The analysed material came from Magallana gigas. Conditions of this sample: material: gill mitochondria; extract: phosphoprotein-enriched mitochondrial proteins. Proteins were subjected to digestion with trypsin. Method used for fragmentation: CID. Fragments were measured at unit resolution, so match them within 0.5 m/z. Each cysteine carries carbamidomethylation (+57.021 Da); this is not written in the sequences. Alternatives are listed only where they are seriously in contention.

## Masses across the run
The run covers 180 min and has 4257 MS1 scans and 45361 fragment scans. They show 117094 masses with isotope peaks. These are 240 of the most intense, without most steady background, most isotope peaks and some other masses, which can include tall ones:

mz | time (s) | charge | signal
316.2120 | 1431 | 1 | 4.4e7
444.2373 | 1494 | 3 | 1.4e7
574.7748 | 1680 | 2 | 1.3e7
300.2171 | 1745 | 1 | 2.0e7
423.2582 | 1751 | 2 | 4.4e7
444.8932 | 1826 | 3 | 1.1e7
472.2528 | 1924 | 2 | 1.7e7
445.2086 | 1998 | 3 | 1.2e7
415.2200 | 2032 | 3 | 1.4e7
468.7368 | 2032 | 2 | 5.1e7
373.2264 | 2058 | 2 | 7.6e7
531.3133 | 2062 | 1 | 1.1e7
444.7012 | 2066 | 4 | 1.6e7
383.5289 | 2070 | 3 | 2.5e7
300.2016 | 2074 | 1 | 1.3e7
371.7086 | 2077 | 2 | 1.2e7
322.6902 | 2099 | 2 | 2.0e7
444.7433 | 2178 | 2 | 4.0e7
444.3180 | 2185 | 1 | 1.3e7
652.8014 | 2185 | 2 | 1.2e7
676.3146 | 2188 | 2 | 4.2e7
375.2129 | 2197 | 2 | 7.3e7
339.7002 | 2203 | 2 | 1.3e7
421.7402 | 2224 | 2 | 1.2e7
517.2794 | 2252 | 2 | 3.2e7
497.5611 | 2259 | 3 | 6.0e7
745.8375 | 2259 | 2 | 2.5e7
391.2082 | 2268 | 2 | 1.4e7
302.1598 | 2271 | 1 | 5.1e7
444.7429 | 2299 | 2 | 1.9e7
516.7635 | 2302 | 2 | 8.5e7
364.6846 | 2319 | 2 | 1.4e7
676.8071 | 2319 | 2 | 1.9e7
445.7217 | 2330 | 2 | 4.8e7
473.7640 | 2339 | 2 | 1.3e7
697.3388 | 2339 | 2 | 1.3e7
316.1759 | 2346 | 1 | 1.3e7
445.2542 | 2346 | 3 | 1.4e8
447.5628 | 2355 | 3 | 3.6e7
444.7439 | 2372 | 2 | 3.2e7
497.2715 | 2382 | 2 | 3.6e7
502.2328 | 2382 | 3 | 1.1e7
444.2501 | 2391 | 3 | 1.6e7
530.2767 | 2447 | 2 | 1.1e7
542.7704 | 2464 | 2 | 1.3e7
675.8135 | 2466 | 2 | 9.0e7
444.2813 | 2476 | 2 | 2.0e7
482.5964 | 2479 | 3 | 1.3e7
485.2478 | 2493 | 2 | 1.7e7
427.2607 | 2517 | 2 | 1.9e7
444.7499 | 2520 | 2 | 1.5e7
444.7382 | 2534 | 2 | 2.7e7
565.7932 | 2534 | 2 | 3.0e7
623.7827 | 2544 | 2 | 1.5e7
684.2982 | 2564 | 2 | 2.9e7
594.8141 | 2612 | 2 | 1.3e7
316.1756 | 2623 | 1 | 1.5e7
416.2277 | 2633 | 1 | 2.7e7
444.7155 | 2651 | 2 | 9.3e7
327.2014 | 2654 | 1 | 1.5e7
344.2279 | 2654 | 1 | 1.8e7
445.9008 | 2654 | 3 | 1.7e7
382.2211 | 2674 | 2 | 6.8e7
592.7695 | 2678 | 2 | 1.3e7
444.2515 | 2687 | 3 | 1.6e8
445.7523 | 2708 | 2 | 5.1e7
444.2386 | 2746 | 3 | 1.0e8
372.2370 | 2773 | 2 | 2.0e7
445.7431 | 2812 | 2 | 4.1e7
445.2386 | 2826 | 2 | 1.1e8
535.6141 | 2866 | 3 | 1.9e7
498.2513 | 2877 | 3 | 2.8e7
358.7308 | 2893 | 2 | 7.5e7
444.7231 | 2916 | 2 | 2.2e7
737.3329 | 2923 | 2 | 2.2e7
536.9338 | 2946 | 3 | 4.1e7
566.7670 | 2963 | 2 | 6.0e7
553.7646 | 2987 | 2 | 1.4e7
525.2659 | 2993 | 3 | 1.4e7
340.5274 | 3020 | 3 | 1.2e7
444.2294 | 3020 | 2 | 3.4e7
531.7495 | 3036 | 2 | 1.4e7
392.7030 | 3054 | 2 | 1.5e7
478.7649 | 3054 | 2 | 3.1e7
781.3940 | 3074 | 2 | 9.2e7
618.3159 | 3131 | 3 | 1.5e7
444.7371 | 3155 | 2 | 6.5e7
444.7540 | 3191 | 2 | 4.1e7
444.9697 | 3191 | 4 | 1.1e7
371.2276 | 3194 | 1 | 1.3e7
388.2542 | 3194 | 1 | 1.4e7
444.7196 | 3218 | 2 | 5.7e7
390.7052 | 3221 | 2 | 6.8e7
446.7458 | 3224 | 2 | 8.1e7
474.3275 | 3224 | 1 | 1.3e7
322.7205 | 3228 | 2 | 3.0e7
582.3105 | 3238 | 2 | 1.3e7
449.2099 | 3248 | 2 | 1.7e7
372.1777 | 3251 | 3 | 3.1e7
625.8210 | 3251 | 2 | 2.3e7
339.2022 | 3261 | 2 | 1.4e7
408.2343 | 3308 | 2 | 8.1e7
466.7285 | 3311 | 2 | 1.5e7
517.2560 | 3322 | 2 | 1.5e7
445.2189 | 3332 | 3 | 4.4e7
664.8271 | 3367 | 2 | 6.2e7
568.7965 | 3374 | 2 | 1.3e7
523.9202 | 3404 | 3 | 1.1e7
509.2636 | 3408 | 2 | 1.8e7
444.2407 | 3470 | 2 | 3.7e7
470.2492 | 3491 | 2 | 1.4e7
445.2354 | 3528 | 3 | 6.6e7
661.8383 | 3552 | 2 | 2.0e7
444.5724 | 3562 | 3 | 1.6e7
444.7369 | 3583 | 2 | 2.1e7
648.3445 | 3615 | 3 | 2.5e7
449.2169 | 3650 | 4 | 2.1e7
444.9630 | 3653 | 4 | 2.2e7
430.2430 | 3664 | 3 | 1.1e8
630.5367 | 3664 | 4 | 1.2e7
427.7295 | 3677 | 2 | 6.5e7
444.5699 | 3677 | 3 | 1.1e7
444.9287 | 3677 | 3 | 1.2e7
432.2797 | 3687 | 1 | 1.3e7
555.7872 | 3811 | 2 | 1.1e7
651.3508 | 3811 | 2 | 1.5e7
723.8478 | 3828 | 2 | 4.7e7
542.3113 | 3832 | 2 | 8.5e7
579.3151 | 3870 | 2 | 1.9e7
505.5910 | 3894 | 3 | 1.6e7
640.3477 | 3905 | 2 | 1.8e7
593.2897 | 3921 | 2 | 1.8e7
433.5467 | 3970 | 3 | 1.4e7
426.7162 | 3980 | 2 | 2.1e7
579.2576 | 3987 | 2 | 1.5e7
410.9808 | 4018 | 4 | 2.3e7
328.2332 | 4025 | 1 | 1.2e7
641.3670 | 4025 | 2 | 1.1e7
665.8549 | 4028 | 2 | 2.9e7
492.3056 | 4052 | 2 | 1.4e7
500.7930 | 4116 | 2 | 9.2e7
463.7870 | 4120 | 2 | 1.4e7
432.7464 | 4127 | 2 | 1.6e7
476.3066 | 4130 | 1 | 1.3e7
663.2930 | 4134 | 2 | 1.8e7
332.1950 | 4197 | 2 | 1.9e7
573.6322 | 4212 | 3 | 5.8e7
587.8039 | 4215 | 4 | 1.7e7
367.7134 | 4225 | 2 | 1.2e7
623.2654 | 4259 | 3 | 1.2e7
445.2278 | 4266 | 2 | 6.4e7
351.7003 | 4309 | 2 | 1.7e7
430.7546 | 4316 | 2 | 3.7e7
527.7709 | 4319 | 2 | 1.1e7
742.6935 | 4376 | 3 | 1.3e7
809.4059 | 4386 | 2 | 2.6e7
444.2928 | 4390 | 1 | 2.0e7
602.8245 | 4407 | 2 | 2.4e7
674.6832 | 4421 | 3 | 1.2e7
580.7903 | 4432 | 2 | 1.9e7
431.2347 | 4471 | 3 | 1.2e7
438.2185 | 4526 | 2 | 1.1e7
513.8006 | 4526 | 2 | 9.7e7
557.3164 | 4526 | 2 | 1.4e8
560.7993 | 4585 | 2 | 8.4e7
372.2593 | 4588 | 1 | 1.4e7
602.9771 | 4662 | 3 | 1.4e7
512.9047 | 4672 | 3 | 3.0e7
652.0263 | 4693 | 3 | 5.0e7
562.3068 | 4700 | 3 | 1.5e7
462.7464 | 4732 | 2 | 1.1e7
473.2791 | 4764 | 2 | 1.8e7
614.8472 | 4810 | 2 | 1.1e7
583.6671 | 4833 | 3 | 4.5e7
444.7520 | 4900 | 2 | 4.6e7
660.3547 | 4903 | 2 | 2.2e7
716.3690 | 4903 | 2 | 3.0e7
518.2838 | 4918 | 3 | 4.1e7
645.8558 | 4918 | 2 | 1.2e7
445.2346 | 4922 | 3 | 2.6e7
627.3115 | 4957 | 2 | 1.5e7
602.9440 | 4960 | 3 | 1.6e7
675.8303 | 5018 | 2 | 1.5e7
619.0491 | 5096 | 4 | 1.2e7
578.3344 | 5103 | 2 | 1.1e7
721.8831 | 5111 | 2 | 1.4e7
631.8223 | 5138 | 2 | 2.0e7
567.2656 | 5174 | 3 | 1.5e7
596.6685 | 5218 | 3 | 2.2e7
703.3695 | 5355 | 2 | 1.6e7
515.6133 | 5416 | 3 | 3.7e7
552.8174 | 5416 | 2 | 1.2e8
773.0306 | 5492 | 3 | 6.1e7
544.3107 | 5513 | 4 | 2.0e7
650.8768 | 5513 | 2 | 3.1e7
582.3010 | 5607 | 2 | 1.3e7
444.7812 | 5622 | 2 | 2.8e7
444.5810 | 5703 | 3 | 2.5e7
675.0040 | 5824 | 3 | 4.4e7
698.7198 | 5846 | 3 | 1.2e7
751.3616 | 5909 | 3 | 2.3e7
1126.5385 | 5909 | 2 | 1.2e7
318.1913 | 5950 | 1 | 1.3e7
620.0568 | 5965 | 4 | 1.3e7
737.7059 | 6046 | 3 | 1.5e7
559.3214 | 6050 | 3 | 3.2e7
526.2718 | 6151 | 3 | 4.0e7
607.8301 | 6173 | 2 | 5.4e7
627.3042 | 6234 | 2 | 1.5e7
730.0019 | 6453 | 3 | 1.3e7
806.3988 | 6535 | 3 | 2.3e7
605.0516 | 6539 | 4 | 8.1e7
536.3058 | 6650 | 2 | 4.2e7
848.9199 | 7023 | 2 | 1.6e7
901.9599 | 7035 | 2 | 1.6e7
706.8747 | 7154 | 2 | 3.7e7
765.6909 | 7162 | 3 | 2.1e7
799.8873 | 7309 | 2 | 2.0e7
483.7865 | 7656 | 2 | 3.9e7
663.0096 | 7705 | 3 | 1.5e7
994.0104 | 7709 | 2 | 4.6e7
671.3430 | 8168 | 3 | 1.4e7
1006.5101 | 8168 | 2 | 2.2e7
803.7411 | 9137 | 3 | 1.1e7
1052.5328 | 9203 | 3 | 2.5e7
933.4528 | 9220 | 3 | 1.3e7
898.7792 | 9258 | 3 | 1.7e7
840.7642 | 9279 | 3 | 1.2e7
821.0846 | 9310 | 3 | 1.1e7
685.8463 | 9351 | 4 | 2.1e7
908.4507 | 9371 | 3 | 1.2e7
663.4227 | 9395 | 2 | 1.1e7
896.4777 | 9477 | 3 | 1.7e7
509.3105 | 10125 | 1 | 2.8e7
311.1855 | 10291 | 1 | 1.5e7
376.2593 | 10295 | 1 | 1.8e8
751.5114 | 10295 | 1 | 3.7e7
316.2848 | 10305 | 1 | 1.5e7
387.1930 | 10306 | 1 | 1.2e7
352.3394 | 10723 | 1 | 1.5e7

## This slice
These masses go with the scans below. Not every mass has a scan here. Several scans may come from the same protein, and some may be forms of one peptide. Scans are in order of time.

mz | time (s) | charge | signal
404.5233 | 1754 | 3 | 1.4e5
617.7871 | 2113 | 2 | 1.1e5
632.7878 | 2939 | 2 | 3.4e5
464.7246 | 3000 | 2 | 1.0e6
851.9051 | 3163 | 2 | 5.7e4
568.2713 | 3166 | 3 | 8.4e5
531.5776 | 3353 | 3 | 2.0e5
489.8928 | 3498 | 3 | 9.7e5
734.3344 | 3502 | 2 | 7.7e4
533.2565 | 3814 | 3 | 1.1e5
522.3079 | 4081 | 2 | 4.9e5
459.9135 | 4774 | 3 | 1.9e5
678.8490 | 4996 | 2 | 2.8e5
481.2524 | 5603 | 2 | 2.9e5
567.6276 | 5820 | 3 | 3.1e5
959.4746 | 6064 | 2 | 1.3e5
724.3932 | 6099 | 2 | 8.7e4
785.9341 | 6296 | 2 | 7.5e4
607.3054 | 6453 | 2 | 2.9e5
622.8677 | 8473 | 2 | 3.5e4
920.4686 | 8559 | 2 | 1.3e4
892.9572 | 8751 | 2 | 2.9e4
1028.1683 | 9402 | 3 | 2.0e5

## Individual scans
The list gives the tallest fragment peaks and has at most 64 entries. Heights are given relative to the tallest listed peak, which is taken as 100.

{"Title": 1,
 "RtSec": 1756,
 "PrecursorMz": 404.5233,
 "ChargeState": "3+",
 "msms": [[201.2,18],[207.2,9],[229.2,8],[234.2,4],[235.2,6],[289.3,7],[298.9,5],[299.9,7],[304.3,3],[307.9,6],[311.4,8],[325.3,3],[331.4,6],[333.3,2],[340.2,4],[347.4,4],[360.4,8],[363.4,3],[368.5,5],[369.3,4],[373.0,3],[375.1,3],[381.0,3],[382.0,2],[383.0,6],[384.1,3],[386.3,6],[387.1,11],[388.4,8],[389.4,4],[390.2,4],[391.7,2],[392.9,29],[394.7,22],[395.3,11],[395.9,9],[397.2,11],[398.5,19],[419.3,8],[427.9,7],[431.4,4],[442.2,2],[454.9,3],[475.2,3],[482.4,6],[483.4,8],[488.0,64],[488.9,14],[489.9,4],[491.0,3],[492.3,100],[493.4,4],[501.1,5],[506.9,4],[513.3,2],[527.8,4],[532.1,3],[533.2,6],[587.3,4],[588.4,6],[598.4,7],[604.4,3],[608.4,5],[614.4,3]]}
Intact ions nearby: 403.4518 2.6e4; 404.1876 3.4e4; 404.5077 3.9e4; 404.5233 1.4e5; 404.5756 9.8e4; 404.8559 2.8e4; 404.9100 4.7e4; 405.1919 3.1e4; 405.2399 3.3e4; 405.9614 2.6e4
Best hit: FSDAAVDDMLK (60%)
From: Dentin matrix protein 4 (CGI_10028778, K1QIY5, Magallana gigas), if the peptide is right
Peak assignments: b2+ at 235.2, b5+ at 492.3, a2+ at 207.2, precursor-H2O+++ at 398.5, b5+ isotope at 493.4

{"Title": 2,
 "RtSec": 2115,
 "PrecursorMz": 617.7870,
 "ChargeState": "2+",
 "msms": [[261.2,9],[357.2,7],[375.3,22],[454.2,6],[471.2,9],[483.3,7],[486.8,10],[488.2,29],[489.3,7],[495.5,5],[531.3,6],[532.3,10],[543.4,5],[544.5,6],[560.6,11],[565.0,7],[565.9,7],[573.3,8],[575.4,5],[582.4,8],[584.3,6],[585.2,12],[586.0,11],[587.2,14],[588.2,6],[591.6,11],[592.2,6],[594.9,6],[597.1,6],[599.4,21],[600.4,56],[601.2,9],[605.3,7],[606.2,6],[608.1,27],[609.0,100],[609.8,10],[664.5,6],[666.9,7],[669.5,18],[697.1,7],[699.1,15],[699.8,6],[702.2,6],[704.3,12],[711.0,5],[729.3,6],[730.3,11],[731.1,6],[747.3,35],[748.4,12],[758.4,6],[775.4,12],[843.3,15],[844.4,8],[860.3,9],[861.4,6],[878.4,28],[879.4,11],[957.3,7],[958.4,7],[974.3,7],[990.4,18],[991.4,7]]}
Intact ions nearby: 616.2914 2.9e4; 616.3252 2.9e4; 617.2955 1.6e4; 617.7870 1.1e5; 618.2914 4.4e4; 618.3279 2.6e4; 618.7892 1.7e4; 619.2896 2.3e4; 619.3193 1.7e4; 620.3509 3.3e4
Best hit: NGGQMCVLNNK (99%)
From: Non-specific lipid-transfer protein (A0A8W8IYP1, Magallana gigas)
Peak assignments: y2+ at 261.2, y3+ at 375.3, y5+ at 587.2, y6+ at 747.3, y7+ at 878.4, y9++ at 532.3, b8+ at 860.3, b9+ at 974.3, b8-NH3+ at 843.3, b9-NH3+ at 957.3, b5-NH3+ or y4-NH3+ at 471.2, y4+ or b5+ at 488.2, b7-NH3+ or y6-NH3+ at 730.3, precursor-H2O++ at 609.0, y5+ isotope at 588.2, y6+ isotope at 748.4, b8-NH3+ isotope at 844.4, y7+ isotope at 879.4

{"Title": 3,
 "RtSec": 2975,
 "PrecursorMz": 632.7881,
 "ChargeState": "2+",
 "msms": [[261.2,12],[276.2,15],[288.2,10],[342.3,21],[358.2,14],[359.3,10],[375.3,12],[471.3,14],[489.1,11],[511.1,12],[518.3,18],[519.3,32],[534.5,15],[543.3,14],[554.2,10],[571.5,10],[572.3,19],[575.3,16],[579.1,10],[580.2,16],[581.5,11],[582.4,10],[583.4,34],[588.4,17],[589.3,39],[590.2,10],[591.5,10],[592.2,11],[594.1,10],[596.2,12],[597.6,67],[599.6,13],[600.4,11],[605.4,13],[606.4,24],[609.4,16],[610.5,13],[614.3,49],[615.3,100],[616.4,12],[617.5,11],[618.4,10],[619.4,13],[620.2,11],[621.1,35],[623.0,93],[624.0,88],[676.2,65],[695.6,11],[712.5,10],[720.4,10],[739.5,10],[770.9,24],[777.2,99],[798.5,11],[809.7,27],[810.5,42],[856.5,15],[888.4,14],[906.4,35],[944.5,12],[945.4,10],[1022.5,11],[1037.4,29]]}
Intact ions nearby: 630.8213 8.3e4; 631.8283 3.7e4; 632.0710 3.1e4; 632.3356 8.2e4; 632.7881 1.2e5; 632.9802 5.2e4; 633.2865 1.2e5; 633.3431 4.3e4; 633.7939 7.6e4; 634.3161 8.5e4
Best hit: no confident match

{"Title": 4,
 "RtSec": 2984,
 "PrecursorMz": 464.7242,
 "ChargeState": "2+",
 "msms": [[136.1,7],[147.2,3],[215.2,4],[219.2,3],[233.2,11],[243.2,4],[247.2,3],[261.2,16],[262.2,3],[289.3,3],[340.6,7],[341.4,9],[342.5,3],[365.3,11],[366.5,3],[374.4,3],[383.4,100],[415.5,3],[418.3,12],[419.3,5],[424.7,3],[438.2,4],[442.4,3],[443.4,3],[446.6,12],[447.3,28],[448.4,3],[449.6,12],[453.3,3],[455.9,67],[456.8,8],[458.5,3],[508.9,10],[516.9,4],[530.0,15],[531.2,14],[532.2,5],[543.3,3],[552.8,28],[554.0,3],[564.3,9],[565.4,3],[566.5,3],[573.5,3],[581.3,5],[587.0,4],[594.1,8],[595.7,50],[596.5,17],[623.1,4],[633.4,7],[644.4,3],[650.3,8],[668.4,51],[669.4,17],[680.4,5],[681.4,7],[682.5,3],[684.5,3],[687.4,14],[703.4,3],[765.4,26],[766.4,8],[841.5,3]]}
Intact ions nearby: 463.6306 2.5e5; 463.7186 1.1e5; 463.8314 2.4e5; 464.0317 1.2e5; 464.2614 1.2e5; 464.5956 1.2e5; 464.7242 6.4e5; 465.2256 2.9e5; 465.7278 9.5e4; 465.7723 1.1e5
Best hit: YPSTDAFK (99%)
From: FZ domain-containing protein (A0A8W8JEX0, Magallana gigas)
Peak assignments: y1+ at 147.2, y3+ at 365.3, y5+ at 581.3, y6+ at 668.4, y7+ at 765.4, y7++ at 383.4, b2+ at 261.2, b5+ at 564.3, y6-H2O+ at 650.3, b2-H2O+ at 243.2, a2+ at 233.2, precursor-H2O++ at 455.9, y3+ isotope at 366.5, b5+ isotope at 565.4, y6+ isotope at 669.4, y7+ isotope at 766.4

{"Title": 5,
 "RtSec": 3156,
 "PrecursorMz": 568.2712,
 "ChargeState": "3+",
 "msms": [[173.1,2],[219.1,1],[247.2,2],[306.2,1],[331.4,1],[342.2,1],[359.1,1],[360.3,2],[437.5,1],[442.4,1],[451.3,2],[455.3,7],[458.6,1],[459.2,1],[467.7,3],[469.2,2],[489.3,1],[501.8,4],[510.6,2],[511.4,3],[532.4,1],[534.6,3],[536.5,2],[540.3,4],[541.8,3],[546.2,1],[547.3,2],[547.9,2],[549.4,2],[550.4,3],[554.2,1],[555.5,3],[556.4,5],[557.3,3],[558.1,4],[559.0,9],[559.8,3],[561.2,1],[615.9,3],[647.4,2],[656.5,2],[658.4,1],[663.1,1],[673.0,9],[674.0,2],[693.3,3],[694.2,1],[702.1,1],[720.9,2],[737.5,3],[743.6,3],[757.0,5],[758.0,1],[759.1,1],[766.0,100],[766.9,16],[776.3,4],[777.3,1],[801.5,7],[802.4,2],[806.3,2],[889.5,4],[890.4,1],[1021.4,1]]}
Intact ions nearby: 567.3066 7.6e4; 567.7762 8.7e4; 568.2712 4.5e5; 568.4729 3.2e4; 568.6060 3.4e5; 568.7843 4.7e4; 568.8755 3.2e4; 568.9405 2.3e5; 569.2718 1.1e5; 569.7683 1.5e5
Best hit: TAGENVEAHSGFDLQK (99%)
From: Uncharacterized protein (CGI_10025090, K1RXE8, Magallana gigas)
Peak assignments: y9++ at 501.8, y11++ at 615.9, y12++ at 673.0, y13++ at 737.5, y14++ at 766.0, y15++ at 801.5, y7-H2O+ at 776.3, y14-H2O++ at 757.0, y7-H2O+ isotope at 777.3

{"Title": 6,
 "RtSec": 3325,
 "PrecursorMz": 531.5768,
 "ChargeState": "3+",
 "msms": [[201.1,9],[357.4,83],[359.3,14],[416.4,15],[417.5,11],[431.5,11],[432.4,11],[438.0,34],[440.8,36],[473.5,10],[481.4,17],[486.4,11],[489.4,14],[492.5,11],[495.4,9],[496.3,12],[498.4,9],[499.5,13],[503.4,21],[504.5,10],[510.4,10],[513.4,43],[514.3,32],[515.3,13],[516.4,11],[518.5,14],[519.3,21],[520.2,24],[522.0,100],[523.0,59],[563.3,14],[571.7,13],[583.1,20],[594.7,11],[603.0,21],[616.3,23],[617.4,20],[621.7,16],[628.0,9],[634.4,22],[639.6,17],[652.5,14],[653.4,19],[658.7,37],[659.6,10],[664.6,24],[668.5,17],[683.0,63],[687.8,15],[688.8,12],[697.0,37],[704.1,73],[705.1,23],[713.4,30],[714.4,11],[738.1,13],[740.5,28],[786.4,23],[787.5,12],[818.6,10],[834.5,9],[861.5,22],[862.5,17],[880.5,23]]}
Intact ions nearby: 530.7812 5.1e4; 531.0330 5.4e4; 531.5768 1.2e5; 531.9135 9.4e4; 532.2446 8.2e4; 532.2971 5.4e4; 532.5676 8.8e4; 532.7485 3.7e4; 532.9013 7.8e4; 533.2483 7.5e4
Best hit: LDCTKFDPPCPSR (99%)
From: Uncharacterized protein (CGI_10025090, K1RXE8, Magallana gigas)
Peak assignments: y3+ at 359.3, y4+ at 519.3, y5+ at 616.3, y6+ at 713.4, y6++ at 357.4, y10++ at 603.0, y11++ at 683.0, y12++ at 740.5, b7+ at 880.5, b7++ at 440.8, b8++ at 489.4, a2+ at 201.1, y6+ isotope at 714.4

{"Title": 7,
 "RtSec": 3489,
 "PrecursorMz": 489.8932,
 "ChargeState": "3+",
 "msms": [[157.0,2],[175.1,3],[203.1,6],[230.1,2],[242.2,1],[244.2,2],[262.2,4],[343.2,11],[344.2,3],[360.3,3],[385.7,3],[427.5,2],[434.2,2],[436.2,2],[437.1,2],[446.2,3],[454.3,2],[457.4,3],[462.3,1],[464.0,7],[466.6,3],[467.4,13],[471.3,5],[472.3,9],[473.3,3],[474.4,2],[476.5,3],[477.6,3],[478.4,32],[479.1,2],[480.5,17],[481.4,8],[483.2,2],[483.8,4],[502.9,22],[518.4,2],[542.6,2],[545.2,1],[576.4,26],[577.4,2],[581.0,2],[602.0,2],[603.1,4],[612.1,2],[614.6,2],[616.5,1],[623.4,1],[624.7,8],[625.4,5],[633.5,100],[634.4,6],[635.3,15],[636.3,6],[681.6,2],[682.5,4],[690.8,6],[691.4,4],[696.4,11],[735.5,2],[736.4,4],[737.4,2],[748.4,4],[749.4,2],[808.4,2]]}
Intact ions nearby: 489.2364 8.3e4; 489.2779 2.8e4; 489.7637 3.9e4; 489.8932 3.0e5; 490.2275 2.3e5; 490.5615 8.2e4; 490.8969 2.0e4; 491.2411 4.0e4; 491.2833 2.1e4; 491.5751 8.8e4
Best hit: SDNFAYHCVLNK (99%)
From: a variant or close relative of Uncharacterized protein (CGI_10025090, K1RXE8, Magallana gigas)
Peak assignments: y6++ at 385.7, y7++ at 467.4, y8++ at 502.9, y9++ at 576.4, b2+ at 203.1, b4-H2O+ at 446.2, a2+ at 175.1, y10++ or y5+ at 633.5

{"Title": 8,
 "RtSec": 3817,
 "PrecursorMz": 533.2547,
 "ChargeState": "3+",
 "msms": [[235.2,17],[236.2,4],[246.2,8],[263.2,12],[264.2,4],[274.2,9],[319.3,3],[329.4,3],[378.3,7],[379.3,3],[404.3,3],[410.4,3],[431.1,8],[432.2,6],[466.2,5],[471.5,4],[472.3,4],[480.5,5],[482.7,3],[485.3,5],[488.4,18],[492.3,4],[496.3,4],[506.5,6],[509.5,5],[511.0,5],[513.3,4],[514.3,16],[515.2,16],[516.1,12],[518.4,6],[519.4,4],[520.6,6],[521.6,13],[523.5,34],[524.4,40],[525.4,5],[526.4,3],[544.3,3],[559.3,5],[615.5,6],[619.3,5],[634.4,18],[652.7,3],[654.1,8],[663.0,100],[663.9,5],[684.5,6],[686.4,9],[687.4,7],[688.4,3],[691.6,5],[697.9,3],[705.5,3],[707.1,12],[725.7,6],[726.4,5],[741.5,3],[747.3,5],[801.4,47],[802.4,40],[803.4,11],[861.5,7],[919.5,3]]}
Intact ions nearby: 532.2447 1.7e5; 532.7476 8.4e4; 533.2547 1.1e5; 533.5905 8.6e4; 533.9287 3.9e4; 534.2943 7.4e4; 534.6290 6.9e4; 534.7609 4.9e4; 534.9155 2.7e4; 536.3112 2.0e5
Best hit: SWSMHPDVVNNGVR (60%)
From: 15-hydroxyprostaglandin dehydrogenase [NAD(+)] (A0A8W8MNY5, Magallana gigas), if the peptide is right
Peak assignments: y2+ at 274.2, y5+ at 559.3, y9++ at 485.3, y11++ at 619.3, b4+ at 492.3, b6+ at 726.4, b11++ at 634.4, a2+ at 246.2, y12++ or b12++ at 663.0

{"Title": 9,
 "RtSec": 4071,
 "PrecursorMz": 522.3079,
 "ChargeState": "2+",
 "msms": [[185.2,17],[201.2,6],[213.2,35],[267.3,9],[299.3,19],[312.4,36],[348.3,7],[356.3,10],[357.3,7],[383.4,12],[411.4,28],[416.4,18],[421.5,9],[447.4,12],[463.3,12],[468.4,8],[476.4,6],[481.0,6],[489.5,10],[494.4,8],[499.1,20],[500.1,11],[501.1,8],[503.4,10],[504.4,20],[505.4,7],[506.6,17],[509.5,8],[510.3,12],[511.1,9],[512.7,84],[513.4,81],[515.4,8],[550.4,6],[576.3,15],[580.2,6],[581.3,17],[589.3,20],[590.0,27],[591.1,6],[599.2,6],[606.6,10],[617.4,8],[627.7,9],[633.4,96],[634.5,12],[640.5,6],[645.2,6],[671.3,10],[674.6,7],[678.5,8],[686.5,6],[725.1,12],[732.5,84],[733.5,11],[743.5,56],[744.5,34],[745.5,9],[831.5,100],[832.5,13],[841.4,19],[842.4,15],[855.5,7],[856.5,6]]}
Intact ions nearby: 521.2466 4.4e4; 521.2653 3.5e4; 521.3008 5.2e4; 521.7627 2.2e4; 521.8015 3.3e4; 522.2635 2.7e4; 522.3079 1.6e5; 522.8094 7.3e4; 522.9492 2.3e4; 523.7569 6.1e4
Best hit: VLVVGLDGSGK (99%)
From: ADP-ribosylation factor-like protein 2 (CGI_10019413, K1R2T5, Magallana gigas)
Peak assignments: y4+ at 348.3, y5+ at 463.3, y6+ at 576.3, y7+ at 633.4, y8+ at 732.5, y9+ at 831.5, y9++ at 416.4, b2+ at 213.2, b3+ at 312.4, b4+ at 411.4, b5+ at 468.4, b7-H2O+ at 678.5, a2+ at 185.2, a4+ at 383.4, precursor-H2O++ at 513.4, y7+ isotope at 634.5, y8+ isotope at 733.5, y9+ isotope at 832.5

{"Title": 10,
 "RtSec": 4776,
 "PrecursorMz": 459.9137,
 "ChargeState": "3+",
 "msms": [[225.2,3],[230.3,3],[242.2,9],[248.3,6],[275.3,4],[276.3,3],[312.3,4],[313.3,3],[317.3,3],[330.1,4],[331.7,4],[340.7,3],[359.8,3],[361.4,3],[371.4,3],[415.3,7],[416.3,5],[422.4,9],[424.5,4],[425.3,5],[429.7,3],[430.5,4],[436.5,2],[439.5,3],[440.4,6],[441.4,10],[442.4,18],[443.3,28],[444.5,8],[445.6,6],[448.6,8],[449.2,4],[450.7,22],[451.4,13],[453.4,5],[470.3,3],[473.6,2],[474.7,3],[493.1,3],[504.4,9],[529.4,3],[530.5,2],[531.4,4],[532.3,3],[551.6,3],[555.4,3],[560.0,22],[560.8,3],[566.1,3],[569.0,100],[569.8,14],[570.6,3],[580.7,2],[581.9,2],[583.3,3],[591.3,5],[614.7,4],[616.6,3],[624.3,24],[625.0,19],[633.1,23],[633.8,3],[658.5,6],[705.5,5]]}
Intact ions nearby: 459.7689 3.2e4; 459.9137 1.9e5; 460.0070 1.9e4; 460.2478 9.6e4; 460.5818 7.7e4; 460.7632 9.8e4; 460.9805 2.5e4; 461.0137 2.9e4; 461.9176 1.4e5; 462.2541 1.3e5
Best hit: LQEVLDEFEKK (99%)
From: Fringe glycosyltransferase (CGI_10008490, K1Q8D4, Magallana gigas)
Peak assignments: y8++ at 504.4, y9++ at 569.0, y10++ at 633.1, y10+++ at 422.4, b2+ at 242.2, b4+ at 470.3, b5+ at 583.3, y9-H2O++ at 560.0

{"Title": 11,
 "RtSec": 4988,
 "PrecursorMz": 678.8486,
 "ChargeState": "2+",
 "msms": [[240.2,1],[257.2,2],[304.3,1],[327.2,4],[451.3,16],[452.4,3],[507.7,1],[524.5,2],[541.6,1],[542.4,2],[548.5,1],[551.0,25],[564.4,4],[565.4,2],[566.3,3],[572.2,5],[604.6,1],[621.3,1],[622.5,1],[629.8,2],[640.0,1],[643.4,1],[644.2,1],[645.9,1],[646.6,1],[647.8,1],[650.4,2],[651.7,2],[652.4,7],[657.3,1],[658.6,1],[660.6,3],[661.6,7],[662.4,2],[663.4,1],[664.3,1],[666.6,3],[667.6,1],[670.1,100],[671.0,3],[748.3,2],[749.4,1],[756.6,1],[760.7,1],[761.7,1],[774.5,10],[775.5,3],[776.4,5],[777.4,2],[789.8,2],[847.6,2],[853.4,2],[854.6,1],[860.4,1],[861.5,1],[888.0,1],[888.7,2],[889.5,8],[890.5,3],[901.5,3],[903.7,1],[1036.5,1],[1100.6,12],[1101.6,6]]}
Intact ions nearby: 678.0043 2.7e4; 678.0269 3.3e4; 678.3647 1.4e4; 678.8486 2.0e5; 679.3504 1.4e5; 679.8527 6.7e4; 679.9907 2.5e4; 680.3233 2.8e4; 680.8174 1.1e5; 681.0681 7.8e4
Best hit: QQPDNPLIFER (99%)
From: Carbonic anhydrase (CGI_10017509, K1QML6, Magallana gigas)
Peak assignments: y3+ at 451.3, y4+ at 564.4, y6+ at 774.5, y9+ at 1100.6, y9++ at 551.0, b2+ at 257.2, b5-NH3+ at 566.3, b7-NH3+ at 776.4, b8-NH3+ at 889.5, a6+ at 652.4, precursor-H2O++ at 670.1, y4+ isotope at 565.4, b7-NH3+ isotope at 777.4, b8-NH3+ isotope at 890.5, y9+ isotope at 1101.6

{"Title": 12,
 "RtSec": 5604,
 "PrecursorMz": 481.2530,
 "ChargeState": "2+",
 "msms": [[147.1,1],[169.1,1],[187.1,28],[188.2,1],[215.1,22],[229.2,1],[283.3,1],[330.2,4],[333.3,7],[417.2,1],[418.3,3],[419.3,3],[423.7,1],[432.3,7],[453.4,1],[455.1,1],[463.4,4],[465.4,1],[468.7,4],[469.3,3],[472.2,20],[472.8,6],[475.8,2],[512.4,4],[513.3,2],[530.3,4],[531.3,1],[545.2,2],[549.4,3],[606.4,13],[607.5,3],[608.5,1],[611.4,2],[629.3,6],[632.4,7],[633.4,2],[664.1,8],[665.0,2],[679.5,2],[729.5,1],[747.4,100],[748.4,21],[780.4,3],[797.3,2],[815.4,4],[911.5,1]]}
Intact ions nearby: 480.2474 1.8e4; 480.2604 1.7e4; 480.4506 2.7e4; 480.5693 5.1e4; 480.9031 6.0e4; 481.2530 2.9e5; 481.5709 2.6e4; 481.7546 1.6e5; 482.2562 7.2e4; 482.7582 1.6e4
Best hit: DVDSLVWK (99%)
From: methylmalonyl-CoA mutase (A0A8W8MDF6, Magallana gigas)
Peak assignments: y2+ at 333.3, y3+ at 432.3, y5+ at 632.4, y6+ at 747.4, b2+ at 215.1, b3+ at 330.2, b5+ at 530.3, b6+ at 629.3, b7+ at 815.4, b5-H2O+ at 512.4, a2+ at 187.1, precursor-H2O++ at 472.2, b5-H2O+ isotope at 513.3, b5+ isotope at 531.3, y5+ isotope at 633.4, y6+ isotope at 748.4

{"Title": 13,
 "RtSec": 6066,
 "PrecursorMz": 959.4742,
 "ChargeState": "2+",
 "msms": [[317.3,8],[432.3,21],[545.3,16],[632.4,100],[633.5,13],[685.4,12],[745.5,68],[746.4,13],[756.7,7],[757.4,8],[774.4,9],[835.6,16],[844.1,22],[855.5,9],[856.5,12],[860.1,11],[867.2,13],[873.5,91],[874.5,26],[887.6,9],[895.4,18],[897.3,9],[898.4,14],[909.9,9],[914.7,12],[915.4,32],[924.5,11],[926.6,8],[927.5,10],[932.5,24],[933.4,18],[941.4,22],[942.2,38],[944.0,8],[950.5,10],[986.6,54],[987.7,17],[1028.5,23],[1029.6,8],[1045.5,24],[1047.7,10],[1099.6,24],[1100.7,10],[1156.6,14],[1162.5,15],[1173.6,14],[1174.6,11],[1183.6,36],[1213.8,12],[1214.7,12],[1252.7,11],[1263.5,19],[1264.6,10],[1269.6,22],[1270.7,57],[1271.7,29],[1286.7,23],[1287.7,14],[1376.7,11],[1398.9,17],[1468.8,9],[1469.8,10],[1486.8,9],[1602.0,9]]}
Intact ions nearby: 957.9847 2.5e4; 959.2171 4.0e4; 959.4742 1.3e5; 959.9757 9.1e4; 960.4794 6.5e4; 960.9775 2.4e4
Best hit: ACSSNQGNLLQLSIDAAR (99%)
From: methylmalonyl-CoA mutase (A0A8W8MDF6, Magallana gigas)
Peak assignments: y3+ at 317.3, y4+ at 432.3, y5+ at 545.3, y6+ at 632.4, y7+ at 745.5, y8+ at 873.5, y9+ at 986.6, y10+ at 1099.6, y11+ at 1213.8, y12+ at 1270.7, y13+ at 1398.9, y14++ at 756.7, y16++ at 844.1, b9+ at 932.5, b10+ at 1045.5, b11+ at 1173.6, b12+ at 1286.7, b14+ at 1486.8, y8-H2O+ at 855.5, y8-NH3+ at 856.5, b9-NH3+ at 915.4, b10-NH3+ at 1028.5, b11-NH3+ at 1156.6, b12-NH3+ at 1269.6, b14-H2O+ at 1468.8, b14-NH3+ at 1469.8, precursor-H2O++ at 950.5, y6+ isotope at 633.5, y7+ isotope at 746.4, y8+ isotope at 874.5, y9+ isotope at 987.7, b10-NH3+ isotope at 1029.6, y10+ isotope at 1100.7, b11+ isotope at 1174.6, y12+ isotope at 1271.7, b12+ isotope at 1287.7

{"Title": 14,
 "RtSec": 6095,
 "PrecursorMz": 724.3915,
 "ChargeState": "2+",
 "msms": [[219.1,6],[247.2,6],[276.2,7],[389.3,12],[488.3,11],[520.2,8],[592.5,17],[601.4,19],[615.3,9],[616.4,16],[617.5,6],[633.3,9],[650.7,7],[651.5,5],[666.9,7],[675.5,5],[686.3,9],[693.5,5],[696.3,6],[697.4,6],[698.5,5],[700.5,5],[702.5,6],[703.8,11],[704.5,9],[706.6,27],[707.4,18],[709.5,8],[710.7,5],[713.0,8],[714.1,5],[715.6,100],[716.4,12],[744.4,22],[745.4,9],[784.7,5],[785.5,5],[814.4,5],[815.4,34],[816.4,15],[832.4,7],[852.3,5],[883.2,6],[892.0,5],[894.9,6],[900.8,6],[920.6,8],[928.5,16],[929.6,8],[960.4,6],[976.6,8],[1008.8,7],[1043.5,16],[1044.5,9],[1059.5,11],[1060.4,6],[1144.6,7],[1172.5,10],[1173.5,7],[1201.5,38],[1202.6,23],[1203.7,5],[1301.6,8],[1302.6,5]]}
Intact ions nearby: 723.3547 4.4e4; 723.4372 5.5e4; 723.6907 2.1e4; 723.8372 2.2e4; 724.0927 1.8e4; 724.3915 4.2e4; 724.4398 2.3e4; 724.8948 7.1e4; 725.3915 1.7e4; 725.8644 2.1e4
Best hit: FVGTDLAQQVIEK (99%)
From: 15-hydroxyprostaglandin dehydrogenase [NAD(+)] (A0A8W8MNY5, Magallana gigas)
Peak assignments: y3+ at 389.3, y4+ at 488.3, y5+ at 616.4, y6+ at 744.4, y7+ at 815.4, y8+ at 928.5, y9+ at 1043.5, y11+ at 1201.5, y11++ at 601.4, b2+ at 247.2, b5+ at 520.2, b6+ at 633.3, b7+ at 704.5, b8+ at 832.4, b9+ at 960.4, b10+ at 1059.5, b11+ at 1172.5, b12+ at 1301.6, y11-H2O++ at 592.5, b6-H2O+ at 615.3, b7-H2O+ at 686.3, b8-H2O+ at 814.4, a2+ at 219.1, precursor-H2O++ at 715.6, y5+ isotope at 617.5, y6+ isotope at 745.4, y7+ isotope at 816.4, y8+ isotope at 929.6, y9+ isotope at 1044.5, b10+ isotope at 1060.4, b11+ isotope at 1173.5, y11+ isotope at 1202.6, b12+ isotope at 1302.6

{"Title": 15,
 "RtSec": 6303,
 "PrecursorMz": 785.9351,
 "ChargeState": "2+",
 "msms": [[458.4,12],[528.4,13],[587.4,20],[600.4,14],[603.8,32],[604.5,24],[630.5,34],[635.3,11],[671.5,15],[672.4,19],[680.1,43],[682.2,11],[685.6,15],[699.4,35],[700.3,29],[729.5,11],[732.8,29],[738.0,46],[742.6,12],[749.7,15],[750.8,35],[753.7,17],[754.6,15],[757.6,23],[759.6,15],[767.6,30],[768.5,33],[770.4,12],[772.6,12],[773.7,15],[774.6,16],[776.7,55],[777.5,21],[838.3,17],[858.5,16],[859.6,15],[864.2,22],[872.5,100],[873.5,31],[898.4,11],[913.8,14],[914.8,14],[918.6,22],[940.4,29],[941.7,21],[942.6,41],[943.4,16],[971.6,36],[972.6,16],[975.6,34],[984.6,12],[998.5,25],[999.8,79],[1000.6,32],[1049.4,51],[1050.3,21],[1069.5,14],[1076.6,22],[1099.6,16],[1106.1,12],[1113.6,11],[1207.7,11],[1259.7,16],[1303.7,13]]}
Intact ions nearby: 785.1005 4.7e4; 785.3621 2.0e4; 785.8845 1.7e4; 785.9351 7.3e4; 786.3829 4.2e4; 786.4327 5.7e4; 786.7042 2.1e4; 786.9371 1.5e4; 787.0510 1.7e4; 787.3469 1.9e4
Best hit: not identified

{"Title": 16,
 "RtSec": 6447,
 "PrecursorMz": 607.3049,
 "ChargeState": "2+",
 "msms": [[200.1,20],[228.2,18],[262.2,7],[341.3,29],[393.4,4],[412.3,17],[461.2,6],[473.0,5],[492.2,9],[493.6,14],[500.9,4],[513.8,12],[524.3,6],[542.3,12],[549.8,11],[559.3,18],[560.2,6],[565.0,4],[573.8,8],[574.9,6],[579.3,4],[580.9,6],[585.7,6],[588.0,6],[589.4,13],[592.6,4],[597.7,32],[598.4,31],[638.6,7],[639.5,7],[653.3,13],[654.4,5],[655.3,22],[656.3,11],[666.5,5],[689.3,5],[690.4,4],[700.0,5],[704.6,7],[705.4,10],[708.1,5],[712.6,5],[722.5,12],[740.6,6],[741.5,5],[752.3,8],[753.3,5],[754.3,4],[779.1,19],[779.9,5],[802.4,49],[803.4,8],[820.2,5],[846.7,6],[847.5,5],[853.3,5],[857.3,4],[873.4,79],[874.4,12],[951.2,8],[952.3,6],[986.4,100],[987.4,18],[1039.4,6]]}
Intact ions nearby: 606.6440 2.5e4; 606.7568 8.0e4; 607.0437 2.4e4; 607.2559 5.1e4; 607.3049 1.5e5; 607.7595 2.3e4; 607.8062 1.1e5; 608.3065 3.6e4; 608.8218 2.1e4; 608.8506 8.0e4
Best hit: NIIAFYDMAR (99%)
From: H(+)-transporting two-sector ATPase (CGI_10014151, K1Q9V3, Magallana gigas)
Peak assignments: y4+ at 492.2, y5+ at 655.3, y6+ at 802.4, y7+ at 873.4, y8+ at 986.4, b2+ at 228.2, b3+ at 341.3, b4+ at 412.3, b5+ at 559.3, b6+ at 722.5, b9+ at 1039.4, b5-NH3+ at 542.3, b6-NH3+ at 705.4, a2+ at 200.1, precursor-H2O++ at 598.4, b5+ isotope at 560.2, y5+ isotope at 656.3, y6+ isotope at 803.4, y7+ isotope at 874.4, y8+ isotope at 987.4

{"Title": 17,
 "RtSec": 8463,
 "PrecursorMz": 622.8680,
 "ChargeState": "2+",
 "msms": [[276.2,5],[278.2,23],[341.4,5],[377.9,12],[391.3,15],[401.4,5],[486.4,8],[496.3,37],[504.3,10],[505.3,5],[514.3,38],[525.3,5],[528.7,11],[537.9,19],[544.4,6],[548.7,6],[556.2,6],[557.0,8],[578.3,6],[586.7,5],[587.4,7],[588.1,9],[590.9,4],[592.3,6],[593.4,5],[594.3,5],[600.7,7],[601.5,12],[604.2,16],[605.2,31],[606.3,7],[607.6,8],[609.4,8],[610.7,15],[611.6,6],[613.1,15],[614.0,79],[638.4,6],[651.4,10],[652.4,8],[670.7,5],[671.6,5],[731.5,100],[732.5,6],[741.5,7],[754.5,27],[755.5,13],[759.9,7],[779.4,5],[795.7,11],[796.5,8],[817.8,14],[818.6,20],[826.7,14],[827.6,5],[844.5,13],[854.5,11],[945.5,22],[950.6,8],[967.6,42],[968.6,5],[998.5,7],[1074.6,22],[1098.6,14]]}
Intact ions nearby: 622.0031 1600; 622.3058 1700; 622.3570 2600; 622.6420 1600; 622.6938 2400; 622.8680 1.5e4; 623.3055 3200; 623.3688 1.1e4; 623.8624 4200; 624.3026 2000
Best hit: AVETLLNILMK (99%)
From: Mitochondria-eating protein (A0A8W8KVY6, Magallana gigas)
Peak assignments: y2+ at 278.2, y3+ at 391.3, y4+ at 504.3, y6+ at 731.5, y7+ at 844.5, y8+ at 945.5, y9+ at 1074.6, y9++ at 537.9, y10++ at 587.4, b5+ at 514.3, b7+ at 741.5, b8+ at 854.5, b9+ at 967.6, b10+ at 1098.6, b5-H2O+ at 496.3, b6-H2O+ at 609.4, b9-NH3+ at 950.6, y4-H2O+ or a5+ at 486.4, precursor-H2O++ at 614.0, y4+ isotope at 505.3, y6+ isotope at 732.5, b9+ isotope at 968.6

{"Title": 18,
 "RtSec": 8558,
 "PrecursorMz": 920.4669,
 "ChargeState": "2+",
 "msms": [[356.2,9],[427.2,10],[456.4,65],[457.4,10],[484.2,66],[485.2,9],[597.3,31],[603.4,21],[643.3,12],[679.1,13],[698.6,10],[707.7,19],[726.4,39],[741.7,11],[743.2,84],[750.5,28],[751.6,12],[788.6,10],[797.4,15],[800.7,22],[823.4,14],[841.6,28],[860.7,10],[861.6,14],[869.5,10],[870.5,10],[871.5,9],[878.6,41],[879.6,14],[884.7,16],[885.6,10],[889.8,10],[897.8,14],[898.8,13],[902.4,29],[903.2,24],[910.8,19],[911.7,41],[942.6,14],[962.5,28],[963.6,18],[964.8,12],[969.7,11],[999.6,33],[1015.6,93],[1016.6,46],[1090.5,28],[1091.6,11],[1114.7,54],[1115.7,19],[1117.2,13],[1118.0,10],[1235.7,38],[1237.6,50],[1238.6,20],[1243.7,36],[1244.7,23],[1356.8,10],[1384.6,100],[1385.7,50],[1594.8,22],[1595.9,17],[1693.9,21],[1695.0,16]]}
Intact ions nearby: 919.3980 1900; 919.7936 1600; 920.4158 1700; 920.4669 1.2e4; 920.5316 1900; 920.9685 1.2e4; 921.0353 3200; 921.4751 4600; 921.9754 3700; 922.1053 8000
Best hit: [-17.0265]-QEDAGLEVHQFFPLVK (99%)
From: Frizzled-7 (CGI_10027131, K1PPN7, Magallana gigas)
Peak assignments: y4+ at 456.4, y5+ at 603.4, y6+ at 750.5, y7+ at 878.6, y8+ at 1015.6, y9+ at 1114.7, y10+ at 1243.7, y11+ at 1356.8, y11++ at 679.1, y12++ at 707.7, y13++ at 743.2, y14++ at 800.7, b3+ at 356.2, b4+ at 427.2, b5+ at 484.2, b6+ at 597.3, b7+ at 726.4, b9+ at 962.5, b10+ at 1090.5, b11+ at 1237.6, b12+ at 1384.6, b14+ at 1594.8, b15+ at 1693.9, y7-NH3+ at 861.6, a8+ at 797.4, precursor-H2O++ at 911.7, y4+ isotope at 457.4, b5+ isotope at 485.2, y6+ isotope at 751.6, y7+ isotope at 879.6, b9+ isotope at 963.6, y8+ isotope at 1016.6, b10+ isotope at 1091.6, y9+ isotope at 1115.7, b11+ isotope at 1238.6, y10+ isotope at 1244.7, b12+ isotope at 1385.7, b14+ isotope at 1595.9, b15+ isotope at 1695.0

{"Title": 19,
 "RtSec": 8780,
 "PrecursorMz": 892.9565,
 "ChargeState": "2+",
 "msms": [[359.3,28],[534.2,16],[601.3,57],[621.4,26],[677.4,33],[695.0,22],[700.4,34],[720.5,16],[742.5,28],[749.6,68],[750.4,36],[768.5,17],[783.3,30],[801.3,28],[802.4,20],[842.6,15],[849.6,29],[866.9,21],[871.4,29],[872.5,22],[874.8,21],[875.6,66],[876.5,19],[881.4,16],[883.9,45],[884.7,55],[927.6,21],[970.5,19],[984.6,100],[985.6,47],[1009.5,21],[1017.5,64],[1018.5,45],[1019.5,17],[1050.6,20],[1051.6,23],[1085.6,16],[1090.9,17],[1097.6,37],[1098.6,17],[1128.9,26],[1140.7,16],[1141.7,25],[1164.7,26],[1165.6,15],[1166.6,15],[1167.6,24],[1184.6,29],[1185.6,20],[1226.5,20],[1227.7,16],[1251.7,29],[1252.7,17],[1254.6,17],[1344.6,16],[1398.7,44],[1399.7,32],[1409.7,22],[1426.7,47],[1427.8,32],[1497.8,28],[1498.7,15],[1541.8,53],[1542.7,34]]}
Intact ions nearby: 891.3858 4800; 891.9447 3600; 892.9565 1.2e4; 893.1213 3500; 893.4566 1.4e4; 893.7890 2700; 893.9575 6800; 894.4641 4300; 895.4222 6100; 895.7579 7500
Best hit: TWVGDELGNLVEIDPK (99%)
From: Fringe glycosyltransferase (CGI_10008490, K1Q8D4, Magallana gigas)
Peak assignments: y5+ at 601.3, y6+ at 700.4, y8+ at 927.6, y9+ at 984.6, y10+ at 1097.6, y13+ at 1398.7, y14+ at 1497.8, y14++ at 749.6, y15++ at 842.6, b7+ at 801.3, b10+ at 1085.6, b11+ at 1184.6, b13+ at 1426.7, b14+ at 1541.8, b7-H2O+ at 783.3, b11-H2O+ at 1166.6, b11-NH3+ at 1167.6, b13-NH3+ at 1409.7, y3+ or a3+ at 359.3, precursor-H2O++ at 883.9, y9+ isotope at 985.6, y10+ isotope at 1098.6, b11+ isotope at 1185.6, y13+ isotope at 1399.7, b13+ isotope at 1427.8, y14+ isotope at 1498.7, b14+ isotope at 1542.7

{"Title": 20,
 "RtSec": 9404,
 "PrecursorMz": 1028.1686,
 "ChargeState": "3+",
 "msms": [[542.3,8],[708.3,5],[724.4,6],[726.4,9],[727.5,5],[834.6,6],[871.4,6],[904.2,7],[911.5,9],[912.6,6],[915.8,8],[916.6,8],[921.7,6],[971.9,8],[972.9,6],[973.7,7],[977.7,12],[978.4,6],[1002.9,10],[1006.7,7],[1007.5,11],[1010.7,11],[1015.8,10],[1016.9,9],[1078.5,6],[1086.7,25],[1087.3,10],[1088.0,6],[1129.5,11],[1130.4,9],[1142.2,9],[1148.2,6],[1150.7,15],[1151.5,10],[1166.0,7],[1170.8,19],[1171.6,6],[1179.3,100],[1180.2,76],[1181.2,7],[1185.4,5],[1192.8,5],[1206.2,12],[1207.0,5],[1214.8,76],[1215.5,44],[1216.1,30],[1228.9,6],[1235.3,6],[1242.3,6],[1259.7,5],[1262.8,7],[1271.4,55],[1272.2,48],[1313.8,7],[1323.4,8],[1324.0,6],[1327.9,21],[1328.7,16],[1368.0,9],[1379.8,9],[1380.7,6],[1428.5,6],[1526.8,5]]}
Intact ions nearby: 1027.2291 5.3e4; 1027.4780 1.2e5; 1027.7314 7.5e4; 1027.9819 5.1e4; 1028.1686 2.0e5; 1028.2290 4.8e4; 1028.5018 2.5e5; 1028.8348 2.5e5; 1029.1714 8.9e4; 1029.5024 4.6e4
Best hit: LDSLLLAGQINNYCHQIEEFASQSFGK (99%)
From: Eukaryotic translation initiation factor 3 subunit H (A0A8W8KLN5, Magallana gigas)
Peak assignments: y7+ at 724.4, y8+ at 871.4, y10+ at 1129.5, y14++ at 834.6, y18++ at 1086.7, y19++ at 1150.7, y20++ at 1179.3, y21++ at 1214.8, y22++ at 1271.4, y23++ at 1327.9, b5+ at 542.3, b7+ at 726.4, b9+ at 911.5, b17++ at 977.7, b21++ at 1215.5, b23++ at 1323.4, b10-NH3+ at 1007.5, b7+ isotope at 727.5, b9+ isotope at 912.6, y10+ isotope at 1130.4

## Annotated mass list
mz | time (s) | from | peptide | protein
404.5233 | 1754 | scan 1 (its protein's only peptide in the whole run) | FSDAAVDDMLK (uncertain) | Dentin matrix protein 4 (K1QIY5), if the peptide is right (rests on one peptide)
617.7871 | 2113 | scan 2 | NGGQMCVLNNK | Non-specific lipid-transfer protein (A0A8W8IYP1)
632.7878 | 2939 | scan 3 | not assigned | -
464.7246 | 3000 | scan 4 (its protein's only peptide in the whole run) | YPSTDAFK | FZ domain-containing protein (A0A8W8JEX0) (rests on one peptide)
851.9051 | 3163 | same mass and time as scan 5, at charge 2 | TAGENVEAHSGFDLQK | Uncharacterized protein (K1RXE8)
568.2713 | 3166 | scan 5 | TAGENVEAHSGFDLQK | Uncharacterized protein (K1RXE8)
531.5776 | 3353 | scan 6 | LDCTKFDPPCPSR | Uncharacterized protein (K1RXE8)
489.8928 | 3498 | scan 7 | SDNFAYHCVLNK | a variant or close relative of Uncharacterized protein (K1RXE8)
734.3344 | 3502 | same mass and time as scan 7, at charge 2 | SDNFAYHCVLNK | a variant or close relative of Uncharacterized protein (K1RXE8)
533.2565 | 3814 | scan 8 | SWSMHPDVVNNGVR (uncertain) | 15-hydroxyprostaglandin dehydrogenase [NAD(+)] (A0A8W8MNY5), if the peptide is right
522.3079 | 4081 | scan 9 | VLVVGLDGSGK | ADP-ribosylation factor-like protein 2 (K1R2T5)
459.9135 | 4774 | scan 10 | LQEVLDEFEKK | Fringe glycosyltransferase (K1Q8D4)
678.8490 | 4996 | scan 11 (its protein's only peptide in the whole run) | QQPDNPLIFER | Carbonic anhydrase (K1QML6) (rests on one peptide)
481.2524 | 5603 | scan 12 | DVDSLVWK | methylmalonyl-CoA mutase (A0A8W8MDF6)
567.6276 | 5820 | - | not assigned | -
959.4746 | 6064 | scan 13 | ACSSNQGNLLQLSIDAAR | methylmalonyl-CoA mutase (A0A8W8MDF6)
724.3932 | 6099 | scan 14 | FVGTDLAQQVIEK | 15-hydroxyprostaglandin dehydrogenase [NAD(+)] (A0A8W8MNY5)
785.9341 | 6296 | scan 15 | not assigned | -
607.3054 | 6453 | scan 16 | NIIAFYDMAR | H(+)-transporting two-sector ATPase (K1Q9V3)
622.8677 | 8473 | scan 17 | AVETLLNILMK | Mitochondria-eating protein (A0A8W8KVY6)
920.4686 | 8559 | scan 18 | [-17.0265]-QEDAGLEVHQFFPLVK | Frizzled-7 (K1PPN7)
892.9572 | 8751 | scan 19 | TWVGDELGNLVEIDPK | Fringe glycosyltransferase (K1Q8D4)
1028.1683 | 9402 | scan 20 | LDSLLLAGQINNYCHQIEEFASQSFGK | Eukaryotic translation initiation factor 3 subunit H (A0A8W8KLN5)

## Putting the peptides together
- Scans 5, 6 and 7: 3 peptides of Uncharacterized protein (CGI_10025090, K1RXE8, Magallana gigas) or of its close relatives.
- Scans 10 and 19: 2 peptides of Fringe glycosyltransferase (CGI_10008490, K1Q8D4, Magallana gigas). These scans cover residues 341-351 and 453-468 of its 704 residues.
- Scans 12 and 13: 2 peptides of methylmalonyl-CoA mutase (A0A8W8MDF6, Magallana gigas). These scans cover residues 50-57 and 535-552 of its 749 residues.